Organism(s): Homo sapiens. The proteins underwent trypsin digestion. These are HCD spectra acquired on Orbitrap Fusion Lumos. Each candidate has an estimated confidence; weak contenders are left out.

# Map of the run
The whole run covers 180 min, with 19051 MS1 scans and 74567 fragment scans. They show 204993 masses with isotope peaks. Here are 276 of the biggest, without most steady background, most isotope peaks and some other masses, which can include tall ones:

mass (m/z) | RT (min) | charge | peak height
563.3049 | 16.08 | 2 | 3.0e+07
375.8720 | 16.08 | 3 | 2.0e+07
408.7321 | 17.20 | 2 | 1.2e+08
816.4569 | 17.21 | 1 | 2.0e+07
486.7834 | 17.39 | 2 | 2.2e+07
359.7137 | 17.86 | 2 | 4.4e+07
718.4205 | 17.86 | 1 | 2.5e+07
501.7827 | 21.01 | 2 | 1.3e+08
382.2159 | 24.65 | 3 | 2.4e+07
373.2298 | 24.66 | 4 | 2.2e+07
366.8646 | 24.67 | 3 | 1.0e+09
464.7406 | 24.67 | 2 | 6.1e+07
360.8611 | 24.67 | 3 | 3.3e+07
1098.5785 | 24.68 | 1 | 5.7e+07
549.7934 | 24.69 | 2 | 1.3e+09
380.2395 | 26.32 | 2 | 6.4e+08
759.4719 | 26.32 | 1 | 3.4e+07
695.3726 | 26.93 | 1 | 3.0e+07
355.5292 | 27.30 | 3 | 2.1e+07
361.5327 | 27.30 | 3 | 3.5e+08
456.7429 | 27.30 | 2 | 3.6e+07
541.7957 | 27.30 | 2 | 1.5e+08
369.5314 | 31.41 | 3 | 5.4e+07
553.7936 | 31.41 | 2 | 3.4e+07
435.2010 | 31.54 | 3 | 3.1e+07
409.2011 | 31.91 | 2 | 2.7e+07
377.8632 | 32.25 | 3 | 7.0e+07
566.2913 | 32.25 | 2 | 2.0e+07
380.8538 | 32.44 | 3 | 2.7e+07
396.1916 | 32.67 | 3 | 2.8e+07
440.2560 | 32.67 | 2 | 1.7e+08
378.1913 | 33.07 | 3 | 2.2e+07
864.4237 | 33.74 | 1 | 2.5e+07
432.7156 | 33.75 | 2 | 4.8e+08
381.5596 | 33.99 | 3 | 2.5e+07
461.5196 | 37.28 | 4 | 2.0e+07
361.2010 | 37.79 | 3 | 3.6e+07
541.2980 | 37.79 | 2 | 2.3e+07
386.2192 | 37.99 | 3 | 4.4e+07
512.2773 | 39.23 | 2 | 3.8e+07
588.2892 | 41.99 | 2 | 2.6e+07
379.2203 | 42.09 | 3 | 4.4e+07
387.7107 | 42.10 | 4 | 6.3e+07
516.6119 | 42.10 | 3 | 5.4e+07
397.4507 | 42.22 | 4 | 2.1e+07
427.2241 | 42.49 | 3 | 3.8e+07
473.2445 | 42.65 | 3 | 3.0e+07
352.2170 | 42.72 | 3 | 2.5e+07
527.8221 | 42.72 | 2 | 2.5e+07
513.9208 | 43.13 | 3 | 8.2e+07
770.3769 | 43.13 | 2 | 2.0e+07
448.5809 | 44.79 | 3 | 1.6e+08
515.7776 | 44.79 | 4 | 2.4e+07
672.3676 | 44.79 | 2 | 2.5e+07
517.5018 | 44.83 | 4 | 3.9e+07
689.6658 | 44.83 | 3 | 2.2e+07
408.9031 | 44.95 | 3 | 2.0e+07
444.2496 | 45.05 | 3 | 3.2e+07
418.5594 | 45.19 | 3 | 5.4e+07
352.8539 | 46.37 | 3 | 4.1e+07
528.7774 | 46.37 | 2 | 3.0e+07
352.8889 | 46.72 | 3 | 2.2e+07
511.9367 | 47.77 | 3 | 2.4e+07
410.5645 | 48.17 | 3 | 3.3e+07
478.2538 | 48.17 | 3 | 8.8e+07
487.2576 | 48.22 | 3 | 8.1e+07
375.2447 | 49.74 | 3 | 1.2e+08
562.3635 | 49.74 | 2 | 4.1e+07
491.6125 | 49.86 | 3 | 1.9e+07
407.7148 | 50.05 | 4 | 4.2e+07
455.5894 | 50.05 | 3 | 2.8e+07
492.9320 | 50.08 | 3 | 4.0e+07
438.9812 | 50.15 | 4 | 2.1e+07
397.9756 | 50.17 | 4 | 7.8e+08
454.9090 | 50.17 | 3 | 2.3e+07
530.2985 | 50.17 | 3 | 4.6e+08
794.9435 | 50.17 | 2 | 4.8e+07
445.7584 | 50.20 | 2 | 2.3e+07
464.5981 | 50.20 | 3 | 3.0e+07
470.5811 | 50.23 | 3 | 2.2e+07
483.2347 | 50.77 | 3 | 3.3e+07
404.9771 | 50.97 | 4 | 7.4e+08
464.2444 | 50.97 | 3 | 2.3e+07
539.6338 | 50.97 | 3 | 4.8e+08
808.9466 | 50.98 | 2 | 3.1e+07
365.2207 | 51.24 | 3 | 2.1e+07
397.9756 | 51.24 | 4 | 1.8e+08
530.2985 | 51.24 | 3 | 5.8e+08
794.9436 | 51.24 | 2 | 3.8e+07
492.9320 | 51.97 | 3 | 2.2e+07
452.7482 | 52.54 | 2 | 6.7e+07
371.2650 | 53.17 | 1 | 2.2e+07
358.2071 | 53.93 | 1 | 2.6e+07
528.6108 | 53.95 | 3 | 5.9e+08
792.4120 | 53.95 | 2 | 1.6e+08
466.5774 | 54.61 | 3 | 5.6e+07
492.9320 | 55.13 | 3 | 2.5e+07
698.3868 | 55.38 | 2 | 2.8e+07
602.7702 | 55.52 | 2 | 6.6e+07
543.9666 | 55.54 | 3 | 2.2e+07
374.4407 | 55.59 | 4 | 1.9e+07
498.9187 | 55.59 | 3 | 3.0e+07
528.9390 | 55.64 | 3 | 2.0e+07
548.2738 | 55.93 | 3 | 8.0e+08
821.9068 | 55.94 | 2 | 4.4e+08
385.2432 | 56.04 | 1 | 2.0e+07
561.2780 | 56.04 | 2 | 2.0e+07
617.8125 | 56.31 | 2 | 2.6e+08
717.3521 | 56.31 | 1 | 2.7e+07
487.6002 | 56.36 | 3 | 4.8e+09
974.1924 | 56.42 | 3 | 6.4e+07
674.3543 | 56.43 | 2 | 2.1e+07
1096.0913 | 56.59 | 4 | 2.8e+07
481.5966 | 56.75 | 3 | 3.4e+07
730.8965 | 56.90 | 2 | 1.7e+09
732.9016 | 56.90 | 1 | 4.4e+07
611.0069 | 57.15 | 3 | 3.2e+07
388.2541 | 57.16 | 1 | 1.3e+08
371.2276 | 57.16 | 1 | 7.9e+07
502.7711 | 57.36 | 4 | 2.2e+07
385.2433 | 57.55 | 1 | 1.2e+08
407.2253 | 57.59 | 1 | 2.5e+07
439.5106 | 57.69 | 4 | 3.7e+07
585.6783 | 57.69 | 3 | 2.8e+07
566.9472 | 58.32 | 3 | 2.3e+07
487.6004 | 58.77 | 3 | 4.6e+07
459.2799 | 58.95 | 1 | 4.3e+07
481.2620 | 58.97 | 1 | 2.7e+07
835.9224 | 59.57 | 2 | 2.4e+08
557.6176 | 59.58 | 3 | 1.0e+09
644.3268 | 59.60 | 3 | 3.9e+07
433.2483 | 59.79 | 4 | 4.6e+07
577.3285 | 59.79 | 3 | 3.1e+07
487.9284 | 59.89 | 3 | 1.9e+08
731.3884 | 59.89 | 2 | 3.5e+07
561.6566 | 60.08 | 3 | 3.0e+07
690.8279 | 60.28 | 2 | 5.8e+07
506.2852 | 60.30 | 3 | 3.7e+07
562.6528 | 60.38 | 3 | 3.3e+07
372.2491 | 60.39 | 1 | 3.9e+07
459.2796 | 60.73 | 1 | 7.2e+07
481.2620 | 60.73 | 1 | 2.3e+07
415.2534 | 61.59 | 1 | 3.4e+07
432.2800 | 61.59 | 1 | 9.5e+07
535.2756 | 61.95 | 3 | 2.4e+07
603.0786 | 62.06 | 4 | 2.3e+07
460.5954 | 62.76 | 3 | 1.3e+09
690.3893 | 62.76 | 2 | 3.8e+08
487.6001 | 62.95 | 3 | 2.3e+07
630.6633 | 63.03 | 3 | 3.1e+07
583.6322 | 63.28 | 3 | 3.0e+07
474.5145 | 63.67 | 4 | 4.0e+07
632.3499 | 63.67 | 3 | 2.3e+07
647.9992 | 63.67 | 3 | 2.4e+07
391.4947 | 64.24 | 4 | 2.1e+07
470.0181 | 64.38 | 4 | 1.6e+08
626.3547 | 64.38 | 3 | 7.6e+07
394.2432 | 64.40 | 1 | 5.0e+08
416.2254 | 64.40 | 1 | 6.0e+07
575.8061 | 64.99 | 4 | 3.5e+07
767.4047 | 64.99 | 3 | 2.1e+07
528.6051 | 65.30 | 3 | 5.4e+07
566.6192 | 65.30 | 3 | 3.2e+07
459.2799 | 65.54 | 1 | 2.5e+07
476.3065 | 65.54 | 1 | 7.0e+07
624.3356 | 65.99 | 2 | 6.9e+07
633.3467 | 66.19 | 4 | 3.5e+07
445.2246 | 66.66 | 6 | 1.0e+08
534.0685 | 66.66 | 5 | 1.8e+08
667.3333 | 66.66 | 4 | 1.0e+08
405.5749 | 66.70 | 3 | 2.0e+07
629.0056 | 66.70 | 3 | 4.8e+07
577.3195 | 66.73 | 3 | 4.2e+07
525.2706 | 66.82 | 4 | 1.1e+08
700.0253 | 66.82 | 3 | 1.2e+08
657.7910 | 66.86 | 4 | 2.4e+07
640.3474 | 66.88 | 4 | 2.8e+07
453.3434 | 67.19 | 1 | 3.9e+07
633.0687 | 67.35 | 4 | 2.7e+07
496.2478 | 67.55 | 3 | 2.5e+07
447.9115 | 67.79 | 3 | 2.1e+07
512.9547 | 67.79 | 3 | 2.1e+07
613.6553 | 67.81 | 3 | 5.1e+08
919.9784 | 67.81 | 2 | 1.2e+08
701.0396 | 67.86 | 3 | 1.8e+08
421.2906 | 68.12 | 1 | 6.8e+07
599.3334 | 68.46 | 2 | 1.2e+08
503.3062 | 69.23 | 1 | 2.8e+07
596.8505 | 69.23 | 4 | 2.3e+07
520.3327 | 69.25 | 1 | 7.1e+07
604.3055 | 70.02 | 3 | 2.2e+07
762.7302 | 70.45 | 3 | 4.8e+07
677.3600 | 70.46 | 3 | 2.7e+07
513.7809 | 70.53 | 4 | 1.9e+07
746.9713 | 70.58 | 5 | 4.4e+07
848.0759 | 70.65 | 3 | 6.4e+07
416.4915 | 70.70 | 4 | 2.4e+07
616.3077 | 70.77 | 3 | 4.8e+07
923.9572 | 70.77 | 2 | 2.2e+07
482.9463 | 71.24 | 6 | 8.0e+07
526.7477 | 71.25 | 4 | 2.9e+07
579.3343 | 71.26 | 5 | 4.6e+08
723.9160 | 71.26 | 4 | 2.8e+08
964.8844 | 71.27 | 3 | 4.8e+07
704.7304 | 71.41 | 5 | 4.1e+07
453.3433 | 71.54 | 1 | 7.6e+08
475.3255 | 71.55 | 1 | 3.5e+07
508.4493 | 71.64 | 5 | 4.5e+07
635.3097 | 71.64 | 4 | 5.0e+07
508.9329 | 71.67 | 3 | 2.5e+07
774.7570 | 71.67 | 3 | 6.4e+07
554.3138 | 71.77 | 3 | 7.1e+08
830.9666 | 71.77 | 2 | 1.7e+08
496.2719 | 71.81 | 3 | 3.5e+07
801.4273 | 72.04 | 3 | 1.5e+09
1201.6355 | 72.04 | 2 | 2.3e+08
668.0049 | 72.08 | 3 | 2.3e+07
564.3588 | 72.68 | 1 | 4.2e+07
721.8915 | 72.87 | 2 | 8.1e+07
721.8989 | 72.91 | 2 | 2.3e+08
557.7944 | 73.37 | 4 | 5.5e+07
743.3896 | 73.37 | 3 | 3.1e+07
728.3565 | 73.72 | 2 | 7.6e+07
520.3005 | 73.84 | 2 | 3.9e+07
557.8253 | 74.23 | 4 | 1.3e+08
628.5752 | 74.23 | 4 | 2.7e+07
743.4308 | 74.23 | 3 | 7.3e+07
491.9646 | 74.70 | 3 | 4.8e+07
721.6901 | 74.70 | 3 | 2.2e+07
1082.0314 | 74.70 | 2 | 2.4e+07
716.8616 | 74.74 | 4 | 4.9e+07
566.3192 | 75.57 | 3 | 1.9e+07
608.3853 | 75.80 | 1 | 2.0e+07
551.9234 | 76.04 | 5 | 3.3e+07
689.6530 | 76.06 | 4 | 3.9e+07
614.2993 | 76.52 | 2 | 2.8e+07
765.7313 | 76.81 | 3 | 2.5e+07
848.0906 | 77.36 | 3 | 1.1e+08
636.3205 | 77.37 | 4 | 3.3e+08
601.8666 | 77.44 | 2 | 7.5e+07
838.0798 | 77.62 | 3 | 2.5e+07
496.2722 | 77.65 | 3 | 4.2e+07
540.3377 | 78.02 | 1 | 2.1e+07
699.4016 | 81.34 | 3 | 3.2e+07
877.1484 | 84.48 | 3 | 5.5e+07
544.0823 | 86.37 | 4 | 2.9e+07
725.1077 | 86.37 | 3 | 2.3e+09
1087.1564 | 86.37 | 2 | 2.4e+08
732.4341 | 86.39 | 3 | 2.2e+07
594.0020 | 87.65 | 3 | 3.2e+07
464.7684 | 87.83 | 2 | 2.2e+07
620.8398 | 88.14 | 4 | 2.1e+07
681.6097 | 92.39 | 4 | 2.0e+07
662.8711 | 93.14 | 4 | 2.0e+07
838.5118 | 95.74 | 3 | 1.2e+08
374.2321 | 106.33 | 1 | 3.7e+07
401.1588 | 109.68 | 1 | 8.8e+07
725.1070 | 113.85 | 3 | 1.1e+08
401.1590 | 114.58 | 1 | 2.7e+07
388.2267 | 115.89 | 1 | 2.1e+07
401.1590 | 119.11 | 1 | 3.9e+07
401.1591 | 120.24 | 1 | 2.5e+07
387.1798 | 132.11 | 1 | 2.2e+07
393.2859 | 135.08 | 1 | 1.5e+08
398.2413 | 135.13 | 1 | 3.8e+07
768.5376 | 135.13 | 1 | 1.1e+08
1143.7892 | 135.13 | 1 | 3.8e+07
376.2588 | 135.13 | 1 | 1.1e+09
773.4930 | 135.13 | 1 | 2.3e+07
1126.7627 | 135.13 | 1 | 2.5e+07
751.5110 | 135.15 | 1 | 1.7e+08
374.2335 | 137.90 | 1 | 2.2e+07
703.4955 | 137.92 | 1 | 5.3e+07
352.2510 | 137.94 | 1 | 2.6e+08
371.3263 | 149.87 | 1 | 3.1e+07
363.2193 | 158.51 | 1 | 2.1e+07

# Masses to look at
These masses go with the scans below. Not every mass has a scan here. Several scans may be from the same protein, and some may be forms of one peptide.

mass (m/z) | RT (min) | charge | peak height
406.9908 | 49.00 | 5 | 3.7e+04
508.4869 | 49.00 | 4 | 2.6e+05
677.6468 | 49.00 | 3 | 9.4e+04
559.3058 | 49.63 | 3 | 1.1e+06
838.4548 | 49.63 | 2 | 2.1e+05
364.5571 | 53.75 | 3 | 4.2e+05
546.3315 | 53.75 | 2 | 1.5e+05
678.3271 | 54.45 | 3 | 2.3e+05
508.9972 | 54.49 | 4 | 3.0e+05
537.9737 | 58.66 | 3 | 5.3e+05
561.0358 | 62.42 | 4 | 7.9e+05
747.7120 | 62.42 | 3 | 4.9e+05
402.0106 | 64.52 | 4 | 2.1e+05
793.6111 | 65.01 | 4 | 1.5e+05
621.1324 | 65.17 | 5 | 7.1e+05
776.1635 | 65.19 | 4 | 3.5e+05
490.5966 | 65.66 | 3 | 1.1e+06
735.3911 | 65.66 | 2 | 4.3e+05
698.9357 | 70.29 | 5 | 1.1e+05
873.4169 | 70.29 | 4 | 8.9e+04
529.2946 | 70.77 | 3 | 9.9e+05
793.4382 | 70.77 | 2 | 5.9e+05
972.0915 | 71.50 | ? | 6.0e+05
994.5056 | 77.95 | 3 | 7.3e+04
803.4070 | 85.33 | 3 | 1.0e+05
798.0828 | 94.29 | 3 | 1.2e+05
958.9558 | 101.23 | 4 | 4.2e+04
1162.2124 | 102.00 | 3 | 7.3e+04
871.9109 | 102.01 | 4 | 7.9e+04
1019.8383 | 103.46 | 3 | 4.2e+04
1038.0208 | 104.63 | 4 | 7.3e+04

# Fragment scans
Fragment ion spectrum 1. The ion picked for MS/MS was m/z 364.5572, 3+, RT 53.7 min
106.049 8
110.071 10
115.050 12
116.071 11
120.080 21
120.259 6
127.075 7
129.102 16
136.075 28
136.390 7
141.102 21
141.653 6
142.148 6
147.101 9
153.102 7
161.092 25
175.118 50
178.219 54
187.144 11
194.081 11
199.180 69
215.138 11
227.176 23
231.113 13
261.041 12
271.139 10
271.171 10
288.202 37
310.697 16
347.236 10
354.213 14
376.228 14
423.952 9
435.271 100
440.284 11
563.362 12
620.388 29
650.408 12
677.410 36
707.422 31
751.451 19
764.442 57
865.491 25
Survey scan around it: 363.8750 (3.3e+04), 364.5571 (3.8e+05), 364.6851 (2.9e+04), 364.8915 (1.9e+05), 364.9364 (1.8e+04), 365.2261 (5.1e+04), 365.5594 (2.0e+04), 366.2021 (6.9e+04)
Best match: ILTSK[GG]FLR
Probability: 99%
Protein: C-Maf-inducing protein (CMIP, Q8IY22)
Annotated peaks: {"175.118": "y1", "288.202": "y2", "435.271": "y3", "677.410": "y4", "764.442": "y5", "865.491": "y6", "227.176": "b2", "199.180": "a2", "187.144": "int(LT-CO)", "215.138": "int(LT)", "120.080": "imm(F)"}

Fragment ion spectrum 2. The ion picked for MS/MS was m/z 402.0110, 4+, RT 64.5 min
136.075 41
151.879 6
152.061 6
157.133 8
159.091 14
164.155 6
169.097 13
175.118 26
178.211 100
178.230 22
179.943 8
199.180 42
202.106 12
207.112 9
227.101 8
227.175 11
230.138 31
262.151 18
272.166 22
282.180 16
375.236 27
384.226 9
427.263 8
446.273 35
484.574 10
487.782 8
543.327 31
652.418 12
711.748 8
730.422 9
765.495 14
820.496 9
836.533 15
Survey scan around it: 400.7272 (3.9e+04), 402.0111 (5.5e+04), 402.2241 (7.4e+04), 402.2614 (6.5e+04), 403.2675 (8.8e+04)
Best match: LLALK[GG]KPALPALSR
Probability: 45%
Other possibilities: LLALKK[GG]PALPALSR (confidence 40%)
Protein: Mitochondrial fission regulator 1-like (MTFR1L, Q9H019)
Annotated peaks under the best match: {"175.118": "y1", "262.151": "y2", "375.236": "y3", "446.273": "y4", "543.327": "y5", "272.166": "y5²⁺", "227.175": "b2", "199.180": "a2", "282.180": "int(PAL)"}

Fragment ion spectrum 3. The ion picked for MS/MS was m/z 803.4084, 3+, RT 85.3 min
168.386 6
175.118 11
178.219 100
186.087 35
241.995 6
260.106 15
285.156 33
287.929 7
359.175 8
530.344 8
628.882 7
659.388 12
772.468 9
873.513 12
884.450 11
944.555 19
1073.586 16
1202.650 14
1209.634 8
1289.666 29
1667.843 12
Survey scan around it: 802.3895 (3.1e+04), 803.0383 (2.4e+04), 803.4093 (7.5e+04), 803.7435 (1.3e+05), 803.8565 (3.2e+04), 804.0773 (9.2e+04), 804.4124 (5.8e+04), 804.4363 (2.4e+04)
Best match: ANVVC[Carbamidomethyl]VVYDVSEEATIEK[GG]IR
Probability: 99%
Protein: Mitochondrial Rho GTPase 2 (RHOT2, Q8IXI1)
Annotated peaks: {"175.118": "y1", "530.344": "y3", "659.388": "y4", "772.468": "y5", "873.513": "y6", "944.555": "y7", "1073.586": "y8", "1202.650": "y9", "1289.666": "y10", "186.087": "b2", "285.156": "b3", "260.106": "int(VC[Carbamidomethyl])", "359.175": "int(VVC[Carbamidomethyl])"}

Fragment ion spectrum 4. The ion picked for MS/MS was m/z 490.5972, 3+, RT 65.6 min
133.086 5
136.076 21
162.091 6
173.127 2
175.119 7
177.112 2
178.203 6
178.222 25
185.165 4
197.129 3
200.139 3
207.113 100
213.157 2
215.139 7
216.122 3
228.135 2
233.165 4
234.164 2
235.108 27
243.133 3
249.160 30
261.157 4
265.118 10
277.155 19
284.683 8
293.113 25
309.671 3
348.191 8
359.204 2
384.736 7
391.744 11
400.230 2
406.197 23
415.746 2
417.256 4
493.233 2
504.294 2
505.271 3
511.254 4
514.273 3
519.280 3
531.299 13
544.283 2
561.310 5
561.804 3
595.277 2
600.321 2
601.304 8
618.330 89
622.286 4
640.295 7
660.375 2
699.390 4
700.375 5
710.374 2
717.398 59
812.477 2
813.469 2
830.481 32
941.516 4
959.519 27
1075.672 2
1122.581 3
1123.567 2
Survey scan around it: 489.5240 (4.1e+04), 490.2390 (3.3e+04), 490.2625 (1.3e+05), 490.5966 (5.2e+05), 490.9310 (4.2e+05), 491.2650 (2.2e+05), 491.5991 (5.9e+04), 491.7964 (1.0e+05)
Best match: SFLYEIVSNK[GG]R
Probability: 99%
Protein: Deoxynucleoside triphosphate triphosphohydrolase SAMHD1 (SAMHD1, Q9Y3Z3)
Annotated peaks: {"175.119": "y1", "417.256": "y2", "531.299": "y3", "618.330": "y4", "309.671": "y4²⁺", "717.398": "y5", "359.204": "y5²⁺", "830.481": "y6", "415.746": "y6²⁺", "959.519": "y7", "1122.581": "y8", "561.804": "y8²⁺", "235.108": "b2", "348.191": "b3", "511.254": "b4", "640.295": "b5", "400.230": "y2-NH3", "514.273": "y3-NH3", "600.321": "y4-H2O", "601.304": "y4-NH3", "699.390": "y5-H2O", "700.375": "y5-NH3", "812.477": "y6-H2O", "941.516": "y7-H2O", "622.286": "b5-H2O", "207.113": "a2", "215.139": "int(EI-CO)", "233.165": "int(FL-CO)", "243.133": "int(EI)", "249.160": "int(LY-CO)", "261.157": "int(FL)", "265.118": "int(YE-CO)", "277.155": "int(LY)", "293.113": "int(YE)", "406.197": "int(LYE)", "519.280": "int(LYEI)", "136.076": "imm(Y)"}

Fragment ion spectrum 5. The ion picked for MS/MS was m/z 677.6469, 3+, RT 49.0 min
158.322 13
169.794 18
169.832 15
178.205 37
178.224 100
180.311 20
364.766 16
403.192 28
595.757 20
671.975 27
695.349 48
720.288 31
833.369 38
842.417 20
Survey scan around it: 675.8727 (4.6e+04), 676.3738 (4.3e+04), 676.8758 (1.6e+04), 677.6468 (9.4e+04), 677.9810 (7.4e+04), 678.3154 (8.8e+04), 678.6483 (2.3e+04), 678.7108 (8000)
Best match: DC[Carbamidomethyl]HHLGIQNNFDYK[GG]R
Probability: 90%
Protein: Deoxynucleoside triphosphate triphosphohydrolase SAMHD1 (SAMHD1, Q9Y3Z3)
Annotated peaks: {"695.349": "y4", "842.417": "y5", "720.288": "b6", "833.369": "b7", "671.975": "precursor-NH3³⁺"}

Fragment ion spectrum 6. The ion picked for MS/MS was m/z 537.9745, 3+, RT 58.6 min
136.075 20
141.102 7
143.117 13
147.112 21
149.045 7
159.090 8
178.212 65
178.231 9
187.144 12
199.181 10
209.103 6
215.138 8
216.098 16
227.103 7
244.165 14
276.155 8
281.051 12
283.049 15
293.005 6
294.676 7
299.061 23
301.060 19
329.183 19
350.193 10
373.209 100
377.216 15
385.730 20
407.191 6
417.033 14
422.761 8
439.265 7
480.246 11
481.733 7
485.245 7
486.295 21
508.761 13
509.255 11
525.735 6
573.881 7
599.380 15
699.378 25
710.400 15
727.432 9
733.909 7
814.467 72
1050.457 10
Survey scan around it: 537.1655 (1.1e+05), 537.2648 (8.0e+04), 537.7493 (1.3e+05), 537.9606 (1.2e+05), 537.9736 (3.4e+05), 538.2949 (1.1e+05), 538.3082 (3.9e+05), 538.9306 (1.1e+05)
Best match: ITK[GG]NQVSQLLPEK
Probability: 99%
Protein: Deoxynucleoside triphosphate triphosphohydrolase SAMHD1 (SAMHD1, Q9Y3Z3)
Annotated peaks: {"147.112": "y1", "276.155": "y2", "373.209": "y3", "486.295": "y4", "599.380": "y5", "727.432": "y6", "814.467": "y7", "215.138": "b2", "699.378": "b5", "350.193": "b5²⁺", "710.400": "y6-NH3", "439.265": "b3-H2O", "187.144": "a2", "216.098": "int(SQ)", "227.103": "int(PE)", "329.183": "int(SQL)", "485.245": "int(K[GG]NQ)"}

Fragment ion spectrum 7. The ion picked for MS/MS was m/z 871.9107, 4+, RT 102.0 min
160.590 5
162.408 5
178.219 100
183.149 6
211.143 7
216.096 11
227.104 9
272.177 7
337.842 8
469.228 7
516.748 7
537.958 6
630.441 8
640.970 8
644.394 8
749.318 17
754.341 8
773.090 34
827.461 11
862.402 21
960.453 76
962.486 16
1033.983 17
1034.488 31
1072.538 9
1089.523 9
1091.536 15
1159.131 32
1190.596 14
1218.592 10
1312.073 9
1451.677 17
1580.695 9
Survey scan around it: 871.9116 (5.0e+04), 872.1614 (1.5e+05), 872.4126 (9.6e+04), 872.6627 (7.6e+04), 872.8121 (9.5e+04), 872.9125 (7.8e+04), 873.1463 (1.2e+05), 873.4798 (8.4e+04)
Best match: SGSSMEAVLPIMSQFPEIETC[Carbamidomethyl]VEC[Carbamidomethyl]SAK[GG]NLR
Probability: 90%
Protein: Mitochondrial Rho GTPase 2 (RHOT2, Q8IXI1)
Annotated peaks: {"644.394": "y4", "962.486": "y7", "1091.536": "y8", "1190.596": "y9", "1451.677": "y11", "960.453": "y15²⁺", "1033.983": "y16²⁺", "749.318": "b8", "862.402": "b9", "1072.538": "b11", "183.149": "int(LP-CO)", "211.143": "int(LP)", "216.096": "int(SQ)", "227.104": "int(PE)", "469.228": "int(PEIE)", "1034.488": "y16²⁺ 13C"}

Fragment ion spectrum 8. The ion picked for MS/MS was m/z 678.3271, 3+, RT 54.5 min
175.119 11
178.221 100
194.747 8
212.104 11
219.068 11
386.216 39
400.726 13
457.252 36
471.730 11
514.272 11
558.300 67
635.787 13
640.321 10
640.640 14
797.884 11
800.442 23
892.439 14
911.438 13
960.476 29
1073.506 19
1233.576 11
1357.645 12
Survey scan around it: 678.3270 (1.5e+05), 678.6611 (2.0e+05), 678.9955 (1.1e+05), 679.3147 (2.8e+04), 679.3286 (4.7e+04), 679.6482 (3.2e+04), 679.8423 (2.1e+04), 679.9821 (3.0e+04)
Best match: NPIDHVSFYC[Carbamidomethyl]K[GG]TAPNR
Probability: 99%
Protein: Deoxynucleoside triphosphate triphosphohydrolase SAMHD1 (SAMHD1, Q9Y3Z3)
Annotated peaks: {"175.119": "y1", "386.216": "y3", "457.252": "y4", "558.300": "y5", "800.442": "y6", "400.726": "y6²⁺", "960.476": "y7", "1357.645": "y10", "911.438": "y14²⁺", "212.104": "b2", "1073.506": "b9", "471.730": "y7-H2O²⁺", "892.439": "b8-H2O"}

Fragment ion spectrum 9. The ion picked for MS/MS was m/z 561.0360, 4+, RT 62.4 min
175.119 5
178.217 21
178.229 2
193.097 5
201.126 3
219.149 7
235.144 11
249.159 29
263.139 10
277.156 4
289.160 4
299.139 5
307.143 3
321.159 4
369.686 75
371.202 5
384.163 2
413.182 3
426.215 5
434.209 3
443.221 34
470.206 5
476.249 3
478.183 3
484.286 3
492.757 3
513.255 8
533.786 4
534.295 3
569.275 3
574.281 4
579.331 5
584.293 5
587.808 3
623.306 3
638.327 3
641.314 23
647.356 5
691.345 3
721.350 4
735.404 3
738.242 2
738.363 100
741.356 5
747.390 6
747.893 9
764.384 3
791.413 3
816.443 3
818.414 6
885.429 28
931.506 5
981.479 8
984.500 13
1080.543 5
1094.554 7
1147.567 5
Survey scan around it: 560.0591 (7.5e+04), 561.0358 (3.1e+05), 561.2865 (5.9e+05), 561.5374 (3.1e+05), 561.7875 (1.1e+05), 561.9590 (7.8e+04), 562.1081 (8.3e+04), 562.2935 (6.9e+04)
Best match: YIK[GG]QLGGGYYVFPGASHNR
Probability: 99%
Protein: Deoxynucleoside triphosphate triphosphohydrolase SAMHD1 (SAMHD1, Q9Y3Z3)
Annotated peaks: {"175.119": "y1", "289.160": "y2", "426.215": "y3", "513.255": "y4", "584.293": "y5", "641.314": "y6", "321.159": "y6²⁺", "738.363": "y7", "369.686": "y7²⁺", "885.429": "y8", "443.221": "y8²⁺", "984.500": "y9", "492.757": "y9²⁺", "1147.567": "y10", "574.281": "y10²⁺", "741.356": "y14²⁺", "277.156": "b2", "647.356": "b4", "931.506": "b8", "1094.554": "b9", "623.306": "y6-H2O", "721.350": "y7-NH3", "434.209": "y8-H2O²⁺", "249.159": "a2", "235.144": "int(YV-CO)", "263.139": "int(YV)", "371.202": "int(K[GG]Q)", "484.286": "int(IK[GG]Q)"}

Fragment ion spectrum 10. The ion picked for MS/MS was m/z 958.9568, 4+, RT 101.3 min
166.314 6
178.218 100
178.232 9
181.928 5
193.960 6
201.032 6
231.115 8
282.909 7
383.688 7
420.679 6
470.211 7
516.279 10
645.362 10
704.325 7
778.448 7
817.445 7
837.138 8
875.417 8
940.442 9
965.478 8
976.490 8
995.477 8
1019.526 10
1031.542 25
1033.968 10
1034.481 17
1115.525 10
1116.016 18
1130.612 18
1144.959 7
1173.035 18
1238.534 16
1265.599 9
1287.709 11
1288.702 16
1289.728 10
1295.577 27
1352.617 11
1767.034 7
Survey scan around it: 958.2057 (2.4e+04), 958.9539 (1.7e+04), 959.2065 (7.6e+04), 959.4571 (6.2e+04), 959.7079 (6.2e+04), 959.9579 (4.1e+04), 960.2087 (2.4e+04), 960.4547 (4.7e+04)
Best match: LKAEDFIVDVINMDYGMQEK[GG]NPIDHVSFYC[Carbamidomethyl]K
Probability: 90%
Protein: Deoxynucleoside triphosphate triphosphohydrolase SAMHD1 (SAMHD1, Q9Y3Z3)
Annotated peaks: {"470.211": "y3", "940.442": "y7", "1265.599": "y10", "1033.968": "y16²⁺", "1115.525": "y17²⁺", "1173.035": "y18²⁺", "1238.534": "y19²⁺", "1295.577": "y20²⁺", "817.445": "b7", "1031.542": "b9", "516.279": "b9²⁺", "1130.612": "b10", "875.417": "b15-NH3²⁺"}

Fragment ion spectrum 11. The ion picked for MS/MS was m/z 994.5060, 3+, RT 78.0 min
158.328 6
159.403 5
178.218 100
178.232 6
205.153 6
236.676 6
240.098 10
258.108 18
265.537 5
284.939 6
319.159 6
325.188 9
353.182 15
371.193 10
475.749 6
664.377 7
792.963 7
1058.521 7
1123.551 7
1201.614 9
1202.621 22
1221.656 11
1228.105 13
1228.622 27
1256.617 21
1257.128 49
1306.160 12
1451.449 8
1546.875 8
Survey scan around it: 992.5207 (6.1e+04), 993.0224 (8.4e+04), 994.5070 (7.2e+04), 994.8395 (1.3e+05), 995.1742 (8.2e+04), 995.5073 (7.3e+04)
Best match: EQIVGPLESPVEDSLWPYK[GG]GRPENK
Probability: 90%
Protein: Deoxynucleoside triphosphate triphosphohydrolase SAMHD1 (SAMHD1, Q9Y3Z3)
Annotated peaks: {"1202.621": "y9", "1058.521": "y17²⁺", "1228.105": "y20²⁺", "1256.617": "y21²⁺", "1306.160": "y22²⁺", "258.108": "b2", "371.193": "b3", "240.098": "b2-H2O", "353.182": "b3-H2O", "1257.128": "y21²⁺ 13C"}

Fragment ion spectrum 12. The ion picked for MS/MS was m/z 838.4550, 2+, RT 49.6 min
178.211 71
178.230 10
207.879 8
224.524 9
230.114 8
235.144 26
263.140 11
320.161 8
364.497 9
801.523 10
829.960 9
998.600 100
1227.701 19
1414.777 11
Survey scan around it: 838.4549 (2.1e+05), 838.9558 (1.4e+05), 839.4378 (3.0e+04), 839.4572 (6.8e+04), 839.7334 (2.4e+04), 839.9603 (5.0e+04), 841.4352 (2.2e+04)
Best match: YVGETQPTGQIK[GG]IK
Probability: 85%
Other possibilities: another sequence or form (confidence 15%)
Protein: Deoxynucleoside triphosphate triphosphohydrolase SAMHD1 (SAMHD1, Q9Y3Z3)
Annotated peaks: {"998.600": "y8", "1227.701": "y10", "263.140": "b2", "320.161": "b3", "235.144": "a2", "230.114": "int(TQ)"}

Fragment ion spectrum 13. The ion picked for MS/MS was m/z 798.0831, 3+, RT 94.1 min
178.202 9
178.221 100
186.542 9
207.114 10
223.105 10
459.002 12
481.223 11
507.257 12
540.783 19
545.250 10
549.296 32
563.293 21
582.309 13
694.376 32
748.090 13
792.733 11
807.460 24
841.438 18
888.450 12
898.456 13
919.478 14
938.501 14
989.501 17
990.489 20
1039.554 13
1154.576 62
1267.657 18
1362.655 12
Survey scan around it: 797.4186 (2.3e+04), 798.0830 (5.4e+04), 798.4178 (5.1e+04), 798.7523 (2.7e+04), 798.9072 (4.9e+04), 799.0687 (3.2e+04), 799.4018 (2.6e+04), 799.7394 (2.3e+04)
Best match: AYQHK[GG]VGNIIDTMITDAFLK
Probability: 90%
Protein: Deoxynucleoside triphosphate triphosphohydrolase SAMHD1 (SAMHD1, Q9Y3Z3)
Annotated peaks: {"694.376": "y6", "807.460": "y7", "938.501": "y8", "1039.554": "y9", "1154.576": "y10", "1267.657": "y11", "841.438": "b6", "898.456": "b7", "563.293": "b9²⁺", "207.114": "a2"}

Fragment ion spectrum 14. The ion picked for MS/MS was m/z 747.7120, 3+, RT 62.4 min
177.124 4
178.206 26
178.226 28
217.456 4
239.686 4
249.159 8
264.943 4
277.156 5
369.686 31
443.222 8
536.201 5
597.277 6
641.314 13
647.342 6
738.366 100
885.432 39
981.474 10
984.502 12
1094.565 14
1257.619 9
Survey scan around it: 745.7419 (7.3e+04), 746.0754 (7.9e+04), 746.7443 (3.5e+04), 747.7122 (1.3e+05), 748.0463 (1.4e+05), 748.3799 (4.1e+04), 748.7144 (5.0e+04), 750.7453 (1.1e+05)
The same neutral mass as scan 9, in a different charge state and at about the same time. The peaks in common include scan 9's b4, b9, y6, y7, y7²⁺, y8, y8²⁺ and y9.
Best match: YIK[GG]QLGGGYYVFPGASHNR
Probability: 90%
Protein: Deoxynucleoside triphosphate triphosphohydrolase SAMHD1 (SAMHD1, Q9Y3Z3)
Annotated peaks: {"641.314": "y6", "738.366": "y7", "369.686": "y7²⁺", "885.432": "y8", "443.222": "y8²⁺", "984.502": "y9", "277.156": "b2", "647.342": "b4", "1094.565": "b9", "1257.619": "b10", "249.159": "a2"}

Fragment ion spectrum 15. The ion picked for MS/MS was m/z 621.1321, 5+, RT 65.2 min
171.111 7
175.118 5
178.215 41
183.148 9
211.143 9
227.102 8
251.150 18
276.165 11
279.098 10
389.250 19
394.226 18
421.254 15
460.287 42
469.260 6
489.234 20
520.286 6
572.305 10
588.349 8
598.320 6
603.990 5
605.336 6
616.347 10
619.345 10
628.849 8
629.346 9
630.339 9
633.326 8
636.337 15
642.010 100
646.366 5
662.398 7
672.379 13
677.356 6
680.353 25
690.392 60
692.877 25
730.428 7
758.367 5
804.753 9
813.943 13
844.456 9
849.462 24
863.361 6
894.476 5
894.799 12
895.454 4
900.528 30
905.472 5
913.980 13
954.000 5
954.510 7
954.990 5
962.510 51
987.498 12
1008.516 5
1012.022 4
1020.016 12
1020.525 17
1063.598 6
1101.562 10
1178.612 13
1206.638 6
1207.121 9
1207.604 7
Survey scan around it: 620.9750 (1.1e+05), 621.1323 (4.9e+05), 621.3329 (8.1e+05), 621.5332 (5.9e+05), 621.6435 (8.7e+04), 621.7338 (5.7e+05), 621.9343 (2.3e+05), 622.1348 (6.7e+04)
Best match: AVLHPTAPLYDPEAK[GG]QLRPAC[Carbamidomethyl]AQALTR
Probability: 99%
Protein: Mitochondrial Rho GTPase 2 (RHOT2, Q8IXI1)
Annotated peaks: {"175.118": "y1", "276.165": "y2", "389.250": "y3", "460.287": "y4", "588.349": "y5", "987.498": "y9", "572.305": "y10²⁺", "628.849": "y11²⁺", "692.877": "y12²⁺", "813.943": "y13²⁺", "849.462": "y14²⁺", "913.980": "y15²⁺", "962.510": "y16²⁺", "642.010": "y16³⁺", "1020.016": "y17²⁺", "680.353": "y17³⁺", "1101.562": "y18²⁺", "1206.638": "y20²⁺", "804.753": "y20³⁺", "894.476": "y23³⁺", "171.111": "b2", "421.254": "b4", "619.345": "b6", "690.392": "b7", "394.226": "b8²⁺", "900.528": "b9", "1063.598": "b10", "1178.612": "b11", "905.472": "y15-NH3²⁺", "954.000": "y16-NH3²⁺", "672.379": "b7-H2O", "662.398": "a7", "183.148": "int(PL-CO)", "211.143": "int(PL)", "227.102": "int(PE)", "251.150": "int(LH)", "279.098": "int(YD)", "489.234": "int(PLYD)", "629.346": "y11²⁺ 13C", "954.510": "y16-NH3²⁺ 13C", "1020.525": "y17²⁺ 13C"}

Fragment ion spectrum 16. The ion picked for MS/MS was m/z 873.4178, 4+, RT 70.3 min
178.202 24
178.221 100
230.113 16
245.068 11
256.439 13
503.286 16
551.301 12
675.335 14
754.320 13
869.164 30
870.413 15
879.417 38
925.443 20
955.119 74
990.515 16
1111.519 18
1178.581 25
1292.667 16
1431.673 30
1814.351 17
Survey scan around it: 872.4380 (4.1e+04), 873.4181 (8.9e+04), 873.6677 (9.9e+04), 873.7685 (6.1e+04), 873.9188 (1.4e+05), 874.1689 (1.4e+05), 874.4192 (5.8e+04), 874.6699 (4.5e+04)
Best match: QTAISQPASGNTFSHHSMVSMLGK[GG]GFGDVGEAK
Probability: 60%
Other possibilities: another sequence or form (confidence 40%)
Protein: Ubiquitin-associated protein 2-like (UBAP2L, Q14157), if the peptide is right
Annotated peaks: {"503.286": "y5", "675.335": "y7", "879.417": "y9", "1178.581": "y11", "870.413": "y16²⁺", "1431.673": "y27²⁺", "230.113": "b2", "869.164": "precursor-NH3⁴⁺"}

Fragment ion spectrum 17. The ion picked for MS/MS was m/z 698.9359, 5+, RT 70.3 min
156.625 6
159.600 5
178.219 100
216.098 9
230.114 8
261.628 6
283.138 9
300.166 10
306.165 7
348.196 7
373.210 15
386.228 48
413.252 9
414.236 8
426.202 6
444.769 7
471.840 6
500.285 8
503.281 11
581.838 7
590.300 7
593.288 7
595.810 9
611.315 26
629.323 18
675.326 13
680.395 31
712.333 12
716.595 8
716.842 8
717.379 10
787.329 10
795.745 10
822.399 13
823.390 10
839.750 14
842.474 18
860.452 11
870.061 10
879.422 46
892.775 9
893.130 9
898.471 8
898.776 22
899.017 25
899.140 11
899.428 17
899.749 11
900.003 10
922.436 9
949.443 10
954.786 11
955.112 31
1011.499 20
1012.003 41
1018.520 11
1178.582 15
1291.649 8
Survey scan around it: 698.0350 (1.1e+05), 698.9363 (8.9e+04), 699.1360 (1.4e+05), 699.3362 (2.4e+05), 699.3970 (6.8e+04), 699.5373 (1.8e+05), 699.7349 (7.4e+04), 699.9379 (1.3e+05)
Best match: QTAISQPASGNTFSHHSMVSMLGK[GG]GFGDVGEAK
Probability: 90%
Protein: Ubiquitin-associated protein 2-like (UBAP2L, Q14157)
Annotated peaks: {"503.281": "y5", "675.326": "y7", "822.399": "y8", "879.422": "y9", "1178.582": "y11", "1291.649": "y12", "922.436": "y26³⁺", "954.786": "y27³⁺", "230.114": "b2", "414.236": "b4", "629.323": "b6", "283.138": "b3-H2O", "611.315": "b6-H2O", "216.098": "int(ASG)", "373.210": "int(TAIS)", "413.252": "int(LGK[GG])"}

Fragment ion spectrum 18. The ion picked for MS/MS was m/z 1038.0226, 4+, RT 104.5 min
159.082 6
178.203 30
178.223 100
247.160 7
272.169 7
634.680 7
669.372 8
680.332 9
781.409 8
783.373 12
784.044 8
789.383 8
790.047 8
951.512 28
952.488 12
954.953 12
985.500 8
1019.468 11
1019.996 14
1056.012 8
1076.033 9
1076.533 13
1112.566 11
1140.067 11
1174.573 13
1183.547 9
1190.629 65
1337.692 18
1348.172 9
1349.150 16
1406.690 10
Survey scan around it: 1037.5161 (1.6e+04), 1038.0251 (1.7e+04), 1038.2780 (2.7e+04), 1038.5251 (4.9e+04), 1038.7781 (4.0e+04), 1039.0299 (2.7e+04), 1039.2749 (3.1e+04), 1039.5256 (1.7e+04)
Best match: VFEK[GG]HDQDRDGALSPVELQSLFSVFPAAPWGPELPR
Probability: 90%
Protein: Mitochondrial Rho GTPase 2 (RHOT2, Q8IXI1)
Annotated peaks: {"272.169": "y2", "951.512": "y8", "1190.629": "y11", "1337.692": "y12", "954.953": "b16²⁺", "1019.468": "b17²⁺", "1076.033": "b18²⁺", "1140.067": "b19²⁺", "789.383": "b20³⁺", "1406.690": "b24²⁺", "1076.533": "y10-NH3", "1112.566": "y20-NH3²⁺", "1174.573": "b20-H2O²⁺", "1348.172": "b23-H2O²⁺"}

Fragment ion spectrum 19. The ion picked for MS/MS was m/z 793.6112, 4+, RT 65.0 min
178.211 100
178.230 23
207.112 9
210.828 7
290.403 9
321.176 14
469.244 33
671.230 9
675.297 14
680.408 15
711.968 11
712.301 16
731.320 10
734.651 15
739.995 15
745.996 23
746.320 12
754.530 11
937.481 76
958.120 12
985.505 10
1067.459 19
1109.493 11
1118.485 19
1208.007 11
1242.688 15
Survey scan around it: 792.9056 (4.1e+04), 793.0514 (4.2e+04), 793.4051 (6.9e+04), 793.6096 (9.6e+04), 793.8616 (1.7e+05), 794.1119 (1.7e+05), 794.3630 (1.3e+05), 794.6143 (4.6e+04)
Best match: SFAHC[Carbamidomethyl]ASVYK[GG]HHYMDGQTPC[Carbamidomethyl]LFVSSK
Probability: 60%
Other possibilities: another sequence or form (confidence 40%)
Protein: Mitochondrial Rho GTPase 2 (RHOT2, Q8IXI1), if the peptide is right
Annotated peaks: {"321.176": "y3", "680.408": "y6", "937.481": "y8", "469.244": "y8²⁺", "1067.459": "b17²⁺", "711.968": "b17³⁺", "207.112": "a2", "712.301": "b17³⁺ 13C"}

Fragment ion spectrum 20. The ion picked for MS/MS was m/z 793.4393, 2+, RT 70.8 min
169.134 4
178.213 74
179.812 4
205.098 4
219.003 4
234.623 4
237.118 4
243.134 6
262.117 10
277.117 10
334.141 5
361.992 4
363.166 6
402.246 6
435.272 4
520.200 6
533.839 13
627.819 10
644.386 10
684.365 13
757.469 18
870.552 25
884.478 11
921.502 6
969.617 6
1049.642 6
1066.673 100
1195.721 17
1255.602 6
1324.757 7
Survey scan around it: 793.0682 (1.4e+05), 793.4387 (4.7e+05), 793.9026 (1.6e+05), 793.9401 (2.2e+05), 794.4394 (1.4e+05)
Best match: GGFEEPVLLK[GG]NIR
Probability: 99%
Protein: Deoxynucleoside triphosphate triphosphohydrolase SAMHD1 (SAMHD1, Q9Y3Z3)
Annotated peaks: {"402.246": "y3", "644.386": "y4", "757.469": "y5", "870.552": "y6", "969.617": "y7", "1066.673": "y8", "533.839": "y8²⁺", "1195.721": "y9", "1324.757": "y10", "262.117": "b3", "520.200": "b5", "1049.642": "y8-NH3", "205.098": "int(GF)", "277.117": "int(FE)", "334.141": "int(GFE)"}

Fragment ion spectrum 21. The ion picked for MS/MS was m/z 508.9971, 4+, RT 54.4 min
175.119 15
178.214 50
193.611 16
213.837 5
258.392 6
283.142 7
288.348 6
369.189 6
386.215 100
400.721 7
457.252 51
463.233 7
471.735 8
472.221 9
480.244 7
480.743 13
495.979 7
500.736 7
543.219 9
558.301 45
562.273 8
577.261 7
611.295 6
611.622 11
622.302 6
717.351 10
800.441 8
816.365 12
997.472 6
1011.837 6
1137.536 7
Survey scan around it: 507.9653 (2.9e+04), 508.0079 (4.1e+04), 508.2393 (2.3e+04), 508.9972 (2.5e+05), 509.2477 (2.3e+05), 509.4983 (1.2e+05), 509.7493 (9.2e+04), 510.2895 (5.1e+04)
Same neutral mass as scan 8, in a different charge state and at about the same time. Recurring here: scan 8's y1, y3, y4, y5, y6 and y6²⁺.
Best match: NPIDHVSFYC[Carbamidomethyl]K[GG]TAPNR
Probability: 90%
Protein: Deoxynucleoside triphosphate triphosphohydrolase SAMHD1 (SAMHD1, Q9Y3Z3)
Annotated peaks: {"175.119": "y1", "386.215": "y3", "193.611": "y3²⁺", "457.252": "y4", "558.301": "y5", "800.441": "y6", "400.721": "y6²⁺", "480.743": "y7²⁺", "562.273": "y8²⁺", "369.189": "y3-NH3", "471.735": "y7-H2O²⁺", "472.221": "y7-NH3²⁺", "283.142": "int(APN)", "463.233": "int(PIDH)"}

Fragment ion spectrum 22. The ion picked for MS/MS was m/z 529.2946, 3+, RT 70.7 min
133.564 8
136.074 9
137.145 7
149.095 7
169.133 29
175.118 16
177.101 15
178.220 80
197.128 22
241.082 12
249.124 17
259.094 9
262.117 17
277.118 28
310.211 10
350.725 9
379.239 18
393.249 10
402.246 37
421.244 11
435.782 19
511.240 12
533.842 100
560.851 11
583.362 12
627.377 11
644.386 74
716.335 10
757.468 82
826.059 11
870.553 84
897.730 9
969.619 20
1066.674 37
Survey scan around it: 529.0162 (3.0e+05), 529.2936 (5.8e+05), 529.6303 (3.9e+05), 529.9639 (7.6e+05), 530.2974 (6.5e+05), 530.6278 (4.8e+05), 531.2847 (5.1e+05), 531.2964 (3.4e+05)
Same neutral mass as scan 20, at another charge and at about the same time. Shared peaks include scan 20's b3, y3, y4, y5, y6, y7, y8 and y8²⁺.
Best match: GGFEEPVLLK[GG]NIR
Probability: 99%
Protein: Deoxynucleoside triphosphate triphosphohydrolase SAMHD1 (SAMHD1, Q9Y3Z3)
Annotated peaks: {"175.118": "y1", "402.246": "y3", "644.386": "y4", "757.468": "y5", "379.239": "y5²⁺", "870.553": "y6", "435.782": "y6²⁺", "969.619": "y7", "1066.674": "y8", "533.842": "y8²⁺", "262.117": "b3", "716.335": "b7", "169.133": "int(PV-CO)", "197.128": "int(PV)", "241.082": "int(EE-H2O)", "249.124": "int(FE-CO)", "259.094": "int(EE)", "277.118": "int(FE)", "310.211": "int(PVL)"}

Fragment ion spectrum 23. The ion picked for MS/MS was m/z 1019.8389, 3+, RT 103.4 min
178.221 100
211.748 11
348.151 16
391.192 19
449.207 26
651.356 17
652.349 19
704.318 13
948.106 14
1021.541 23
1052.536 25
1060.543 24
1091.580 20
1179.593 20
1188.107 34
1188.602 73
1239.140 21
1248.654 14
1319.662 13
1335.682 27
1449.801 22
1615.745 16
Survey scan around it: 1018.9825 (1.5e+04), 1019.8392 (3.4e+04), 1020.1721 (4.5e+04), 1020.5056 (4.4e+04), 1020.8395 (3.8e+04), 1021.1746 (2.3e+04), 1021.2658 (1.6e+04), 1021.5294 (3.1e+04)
Best match: YAPSYTPSAPMDTNLLSNIQK[GG]LFSER
Probability: 90%
Protein: Vacuolar protein sorting-associated protein 51 homolog (VPS51, Q9UID3)
Annotated peaks: {"391.192": "y3", "651.356": "y5", "1021.541": "y7", "1248.654": "y9", "1335.682": "y10", "1060.543": "y17²⁺", "1188.107": "y20²⁺", "1179.593": "y20-NH3²⁺", "1188.602": "y20²⁺ 13C"}

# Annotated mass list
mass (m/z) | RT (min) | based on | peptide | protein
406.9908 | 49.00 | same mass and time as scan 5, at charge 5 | DC[Carbamidomethyl]HHLGIQNNFDYK[GG]R | SAMHD1
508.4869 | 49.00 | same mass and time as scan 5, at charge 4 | DC[Carbamidomethyl]HHLGIQNNFDYK[GG]R | SAMHD1
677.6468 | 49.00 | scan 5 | DC[Carbamidomethyl]HHLGIQNNFDYK[GG]R | SAMHD1
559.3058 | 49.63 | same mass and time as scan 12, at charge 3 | YVGETQPTGQIK[GG]IK | SAMHD1
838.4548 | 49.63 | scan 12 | YVGETQPTGQIK[GG]IK | SAMHD1
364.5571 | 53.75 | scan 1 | ILTSK[GG]FLR | CMIP
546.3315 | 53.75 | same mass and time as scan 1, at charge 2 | ILTSK[GG]FLR | CMIP
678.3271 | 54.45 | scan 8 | NPIDHVSFYC[Carbamidomethyl]K[GG]TAPNR | SAMHD1
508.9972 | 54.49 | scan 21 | NPIDHVSFYC[Carbamidomethyl]K[GG]TAPNR | SAMHD1
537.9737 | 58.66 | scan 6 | ITK[GG]NQVSQLLPEK | SAMHD1
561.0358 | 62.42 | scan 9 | YIK[GG]QLGGGYYVFPGASHNR | SAMHD1
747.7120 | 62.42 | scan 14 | YIK[GG]QLGGGYYVFPGASHNR | SAMHD1
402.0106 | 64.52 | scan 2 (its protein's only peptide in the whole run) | LLALK[GG]KPALPALSR (site uncertain) | MTFR1L (rests on one peptide)
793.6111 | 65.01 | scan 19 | SFAHC[Carbamidomethyl]ASVYK[GG]HHYMDGQTPC[Carbamidomethyl]LFVSSK (uncertain) | RHOT2, if the peptide is right
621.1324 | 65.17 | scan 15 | AVLHPTAPLYDPEAK[GG]QLRPAC[Carbamidomethyl]AQALTR | RHOT2
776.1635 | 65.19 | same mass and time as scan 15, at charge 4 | AVLHPTAPLYDPEAK[GG]QLRPAC[Carbamidomethyl]AQALTR | RHOT2
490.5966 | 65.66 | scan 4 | SFLYEIVSNK[GG]R | SAMHD1
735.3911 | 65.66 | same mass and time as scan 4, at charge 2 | SFLYEIVSNK[GG]R | SAMHD1
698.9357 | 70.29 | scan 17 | QTAISQPASGNTFSHHSMVSMLGK[GG]GFGDVGEAK | UBAP2L
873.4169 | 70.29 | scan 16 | QTAISQPASGNTFSHHSMVSMLGK[GG]GFGDVGEAK (uncertain) | UBAP2L, if the peptide is right
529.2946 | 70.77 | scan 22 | GGFEEPVLLK[GG]NIR | SAMHD1
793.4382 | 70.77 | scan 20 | GGFEEPVLLK[GG]NIR | SAMHD1
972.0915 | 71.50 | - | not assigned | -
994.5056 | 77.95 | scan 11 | EQIVGPLESPVEDSLWPYK[GG]GRPENK | SAMHD1
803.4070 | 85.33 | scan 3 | ANVVC[Carbamidomethyl]VVYDVSEEATIEK[GG]IR | RHOT2
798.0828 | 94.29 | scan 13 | AYQHK[GG]VGNIIDTMITDAFLK | SAMHD1
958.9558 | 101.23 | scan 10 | LKAEDFIVDVINMDYGMQEK[GG]NPIDHVSFYC[Carbamidomethyl]K | SAMHD1
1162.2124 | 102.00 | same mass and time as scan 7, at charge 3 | SGSSMEAVLPIMSQFPEIETC[Carbamidomethyl]VEC[Carbamidomethyl]SAK[GG]NLR | RHOT2
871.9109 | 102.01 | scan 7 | SGSSMEAVLPIMSQFPEIETC[Carbamidomethyl]VEC[Carbamidomethyl]SAK[GG]NLR | RHOT2
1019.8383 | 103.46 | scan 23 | YAPSYTPSAPMDTNLLSNIQK[GG]LFSER | VPS51
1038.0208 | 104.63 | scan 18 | VFEK[GG]HDQDRDGALSPVELQSLFSVFPAAPWGPELPR | RHOT2

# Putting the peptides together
- Scans 3, 7, 15 and 18: 4 peptides of Mitochondrial Rho GTPase 2 (RHOT2, Q8IXI1). These scans cover residues 75-94, 124-153, 165-191 and 312-347 of its 618 residues. Scan 19 may belong here too.
- Scans 4, 5, 6, 8, 9, 10, 11, 12, 13, 14, 20, 21 and 22: 10 peptides of Deoxynucleoside triphosphate triphosphohydrolase SAMHD1 (SAMHD1, Q9Y3Z3). These scans cover residues 57-69, 146-164, 270-305, 319-333, 373-392, 456-469, 493-528 and 532-544 of its 626 residues.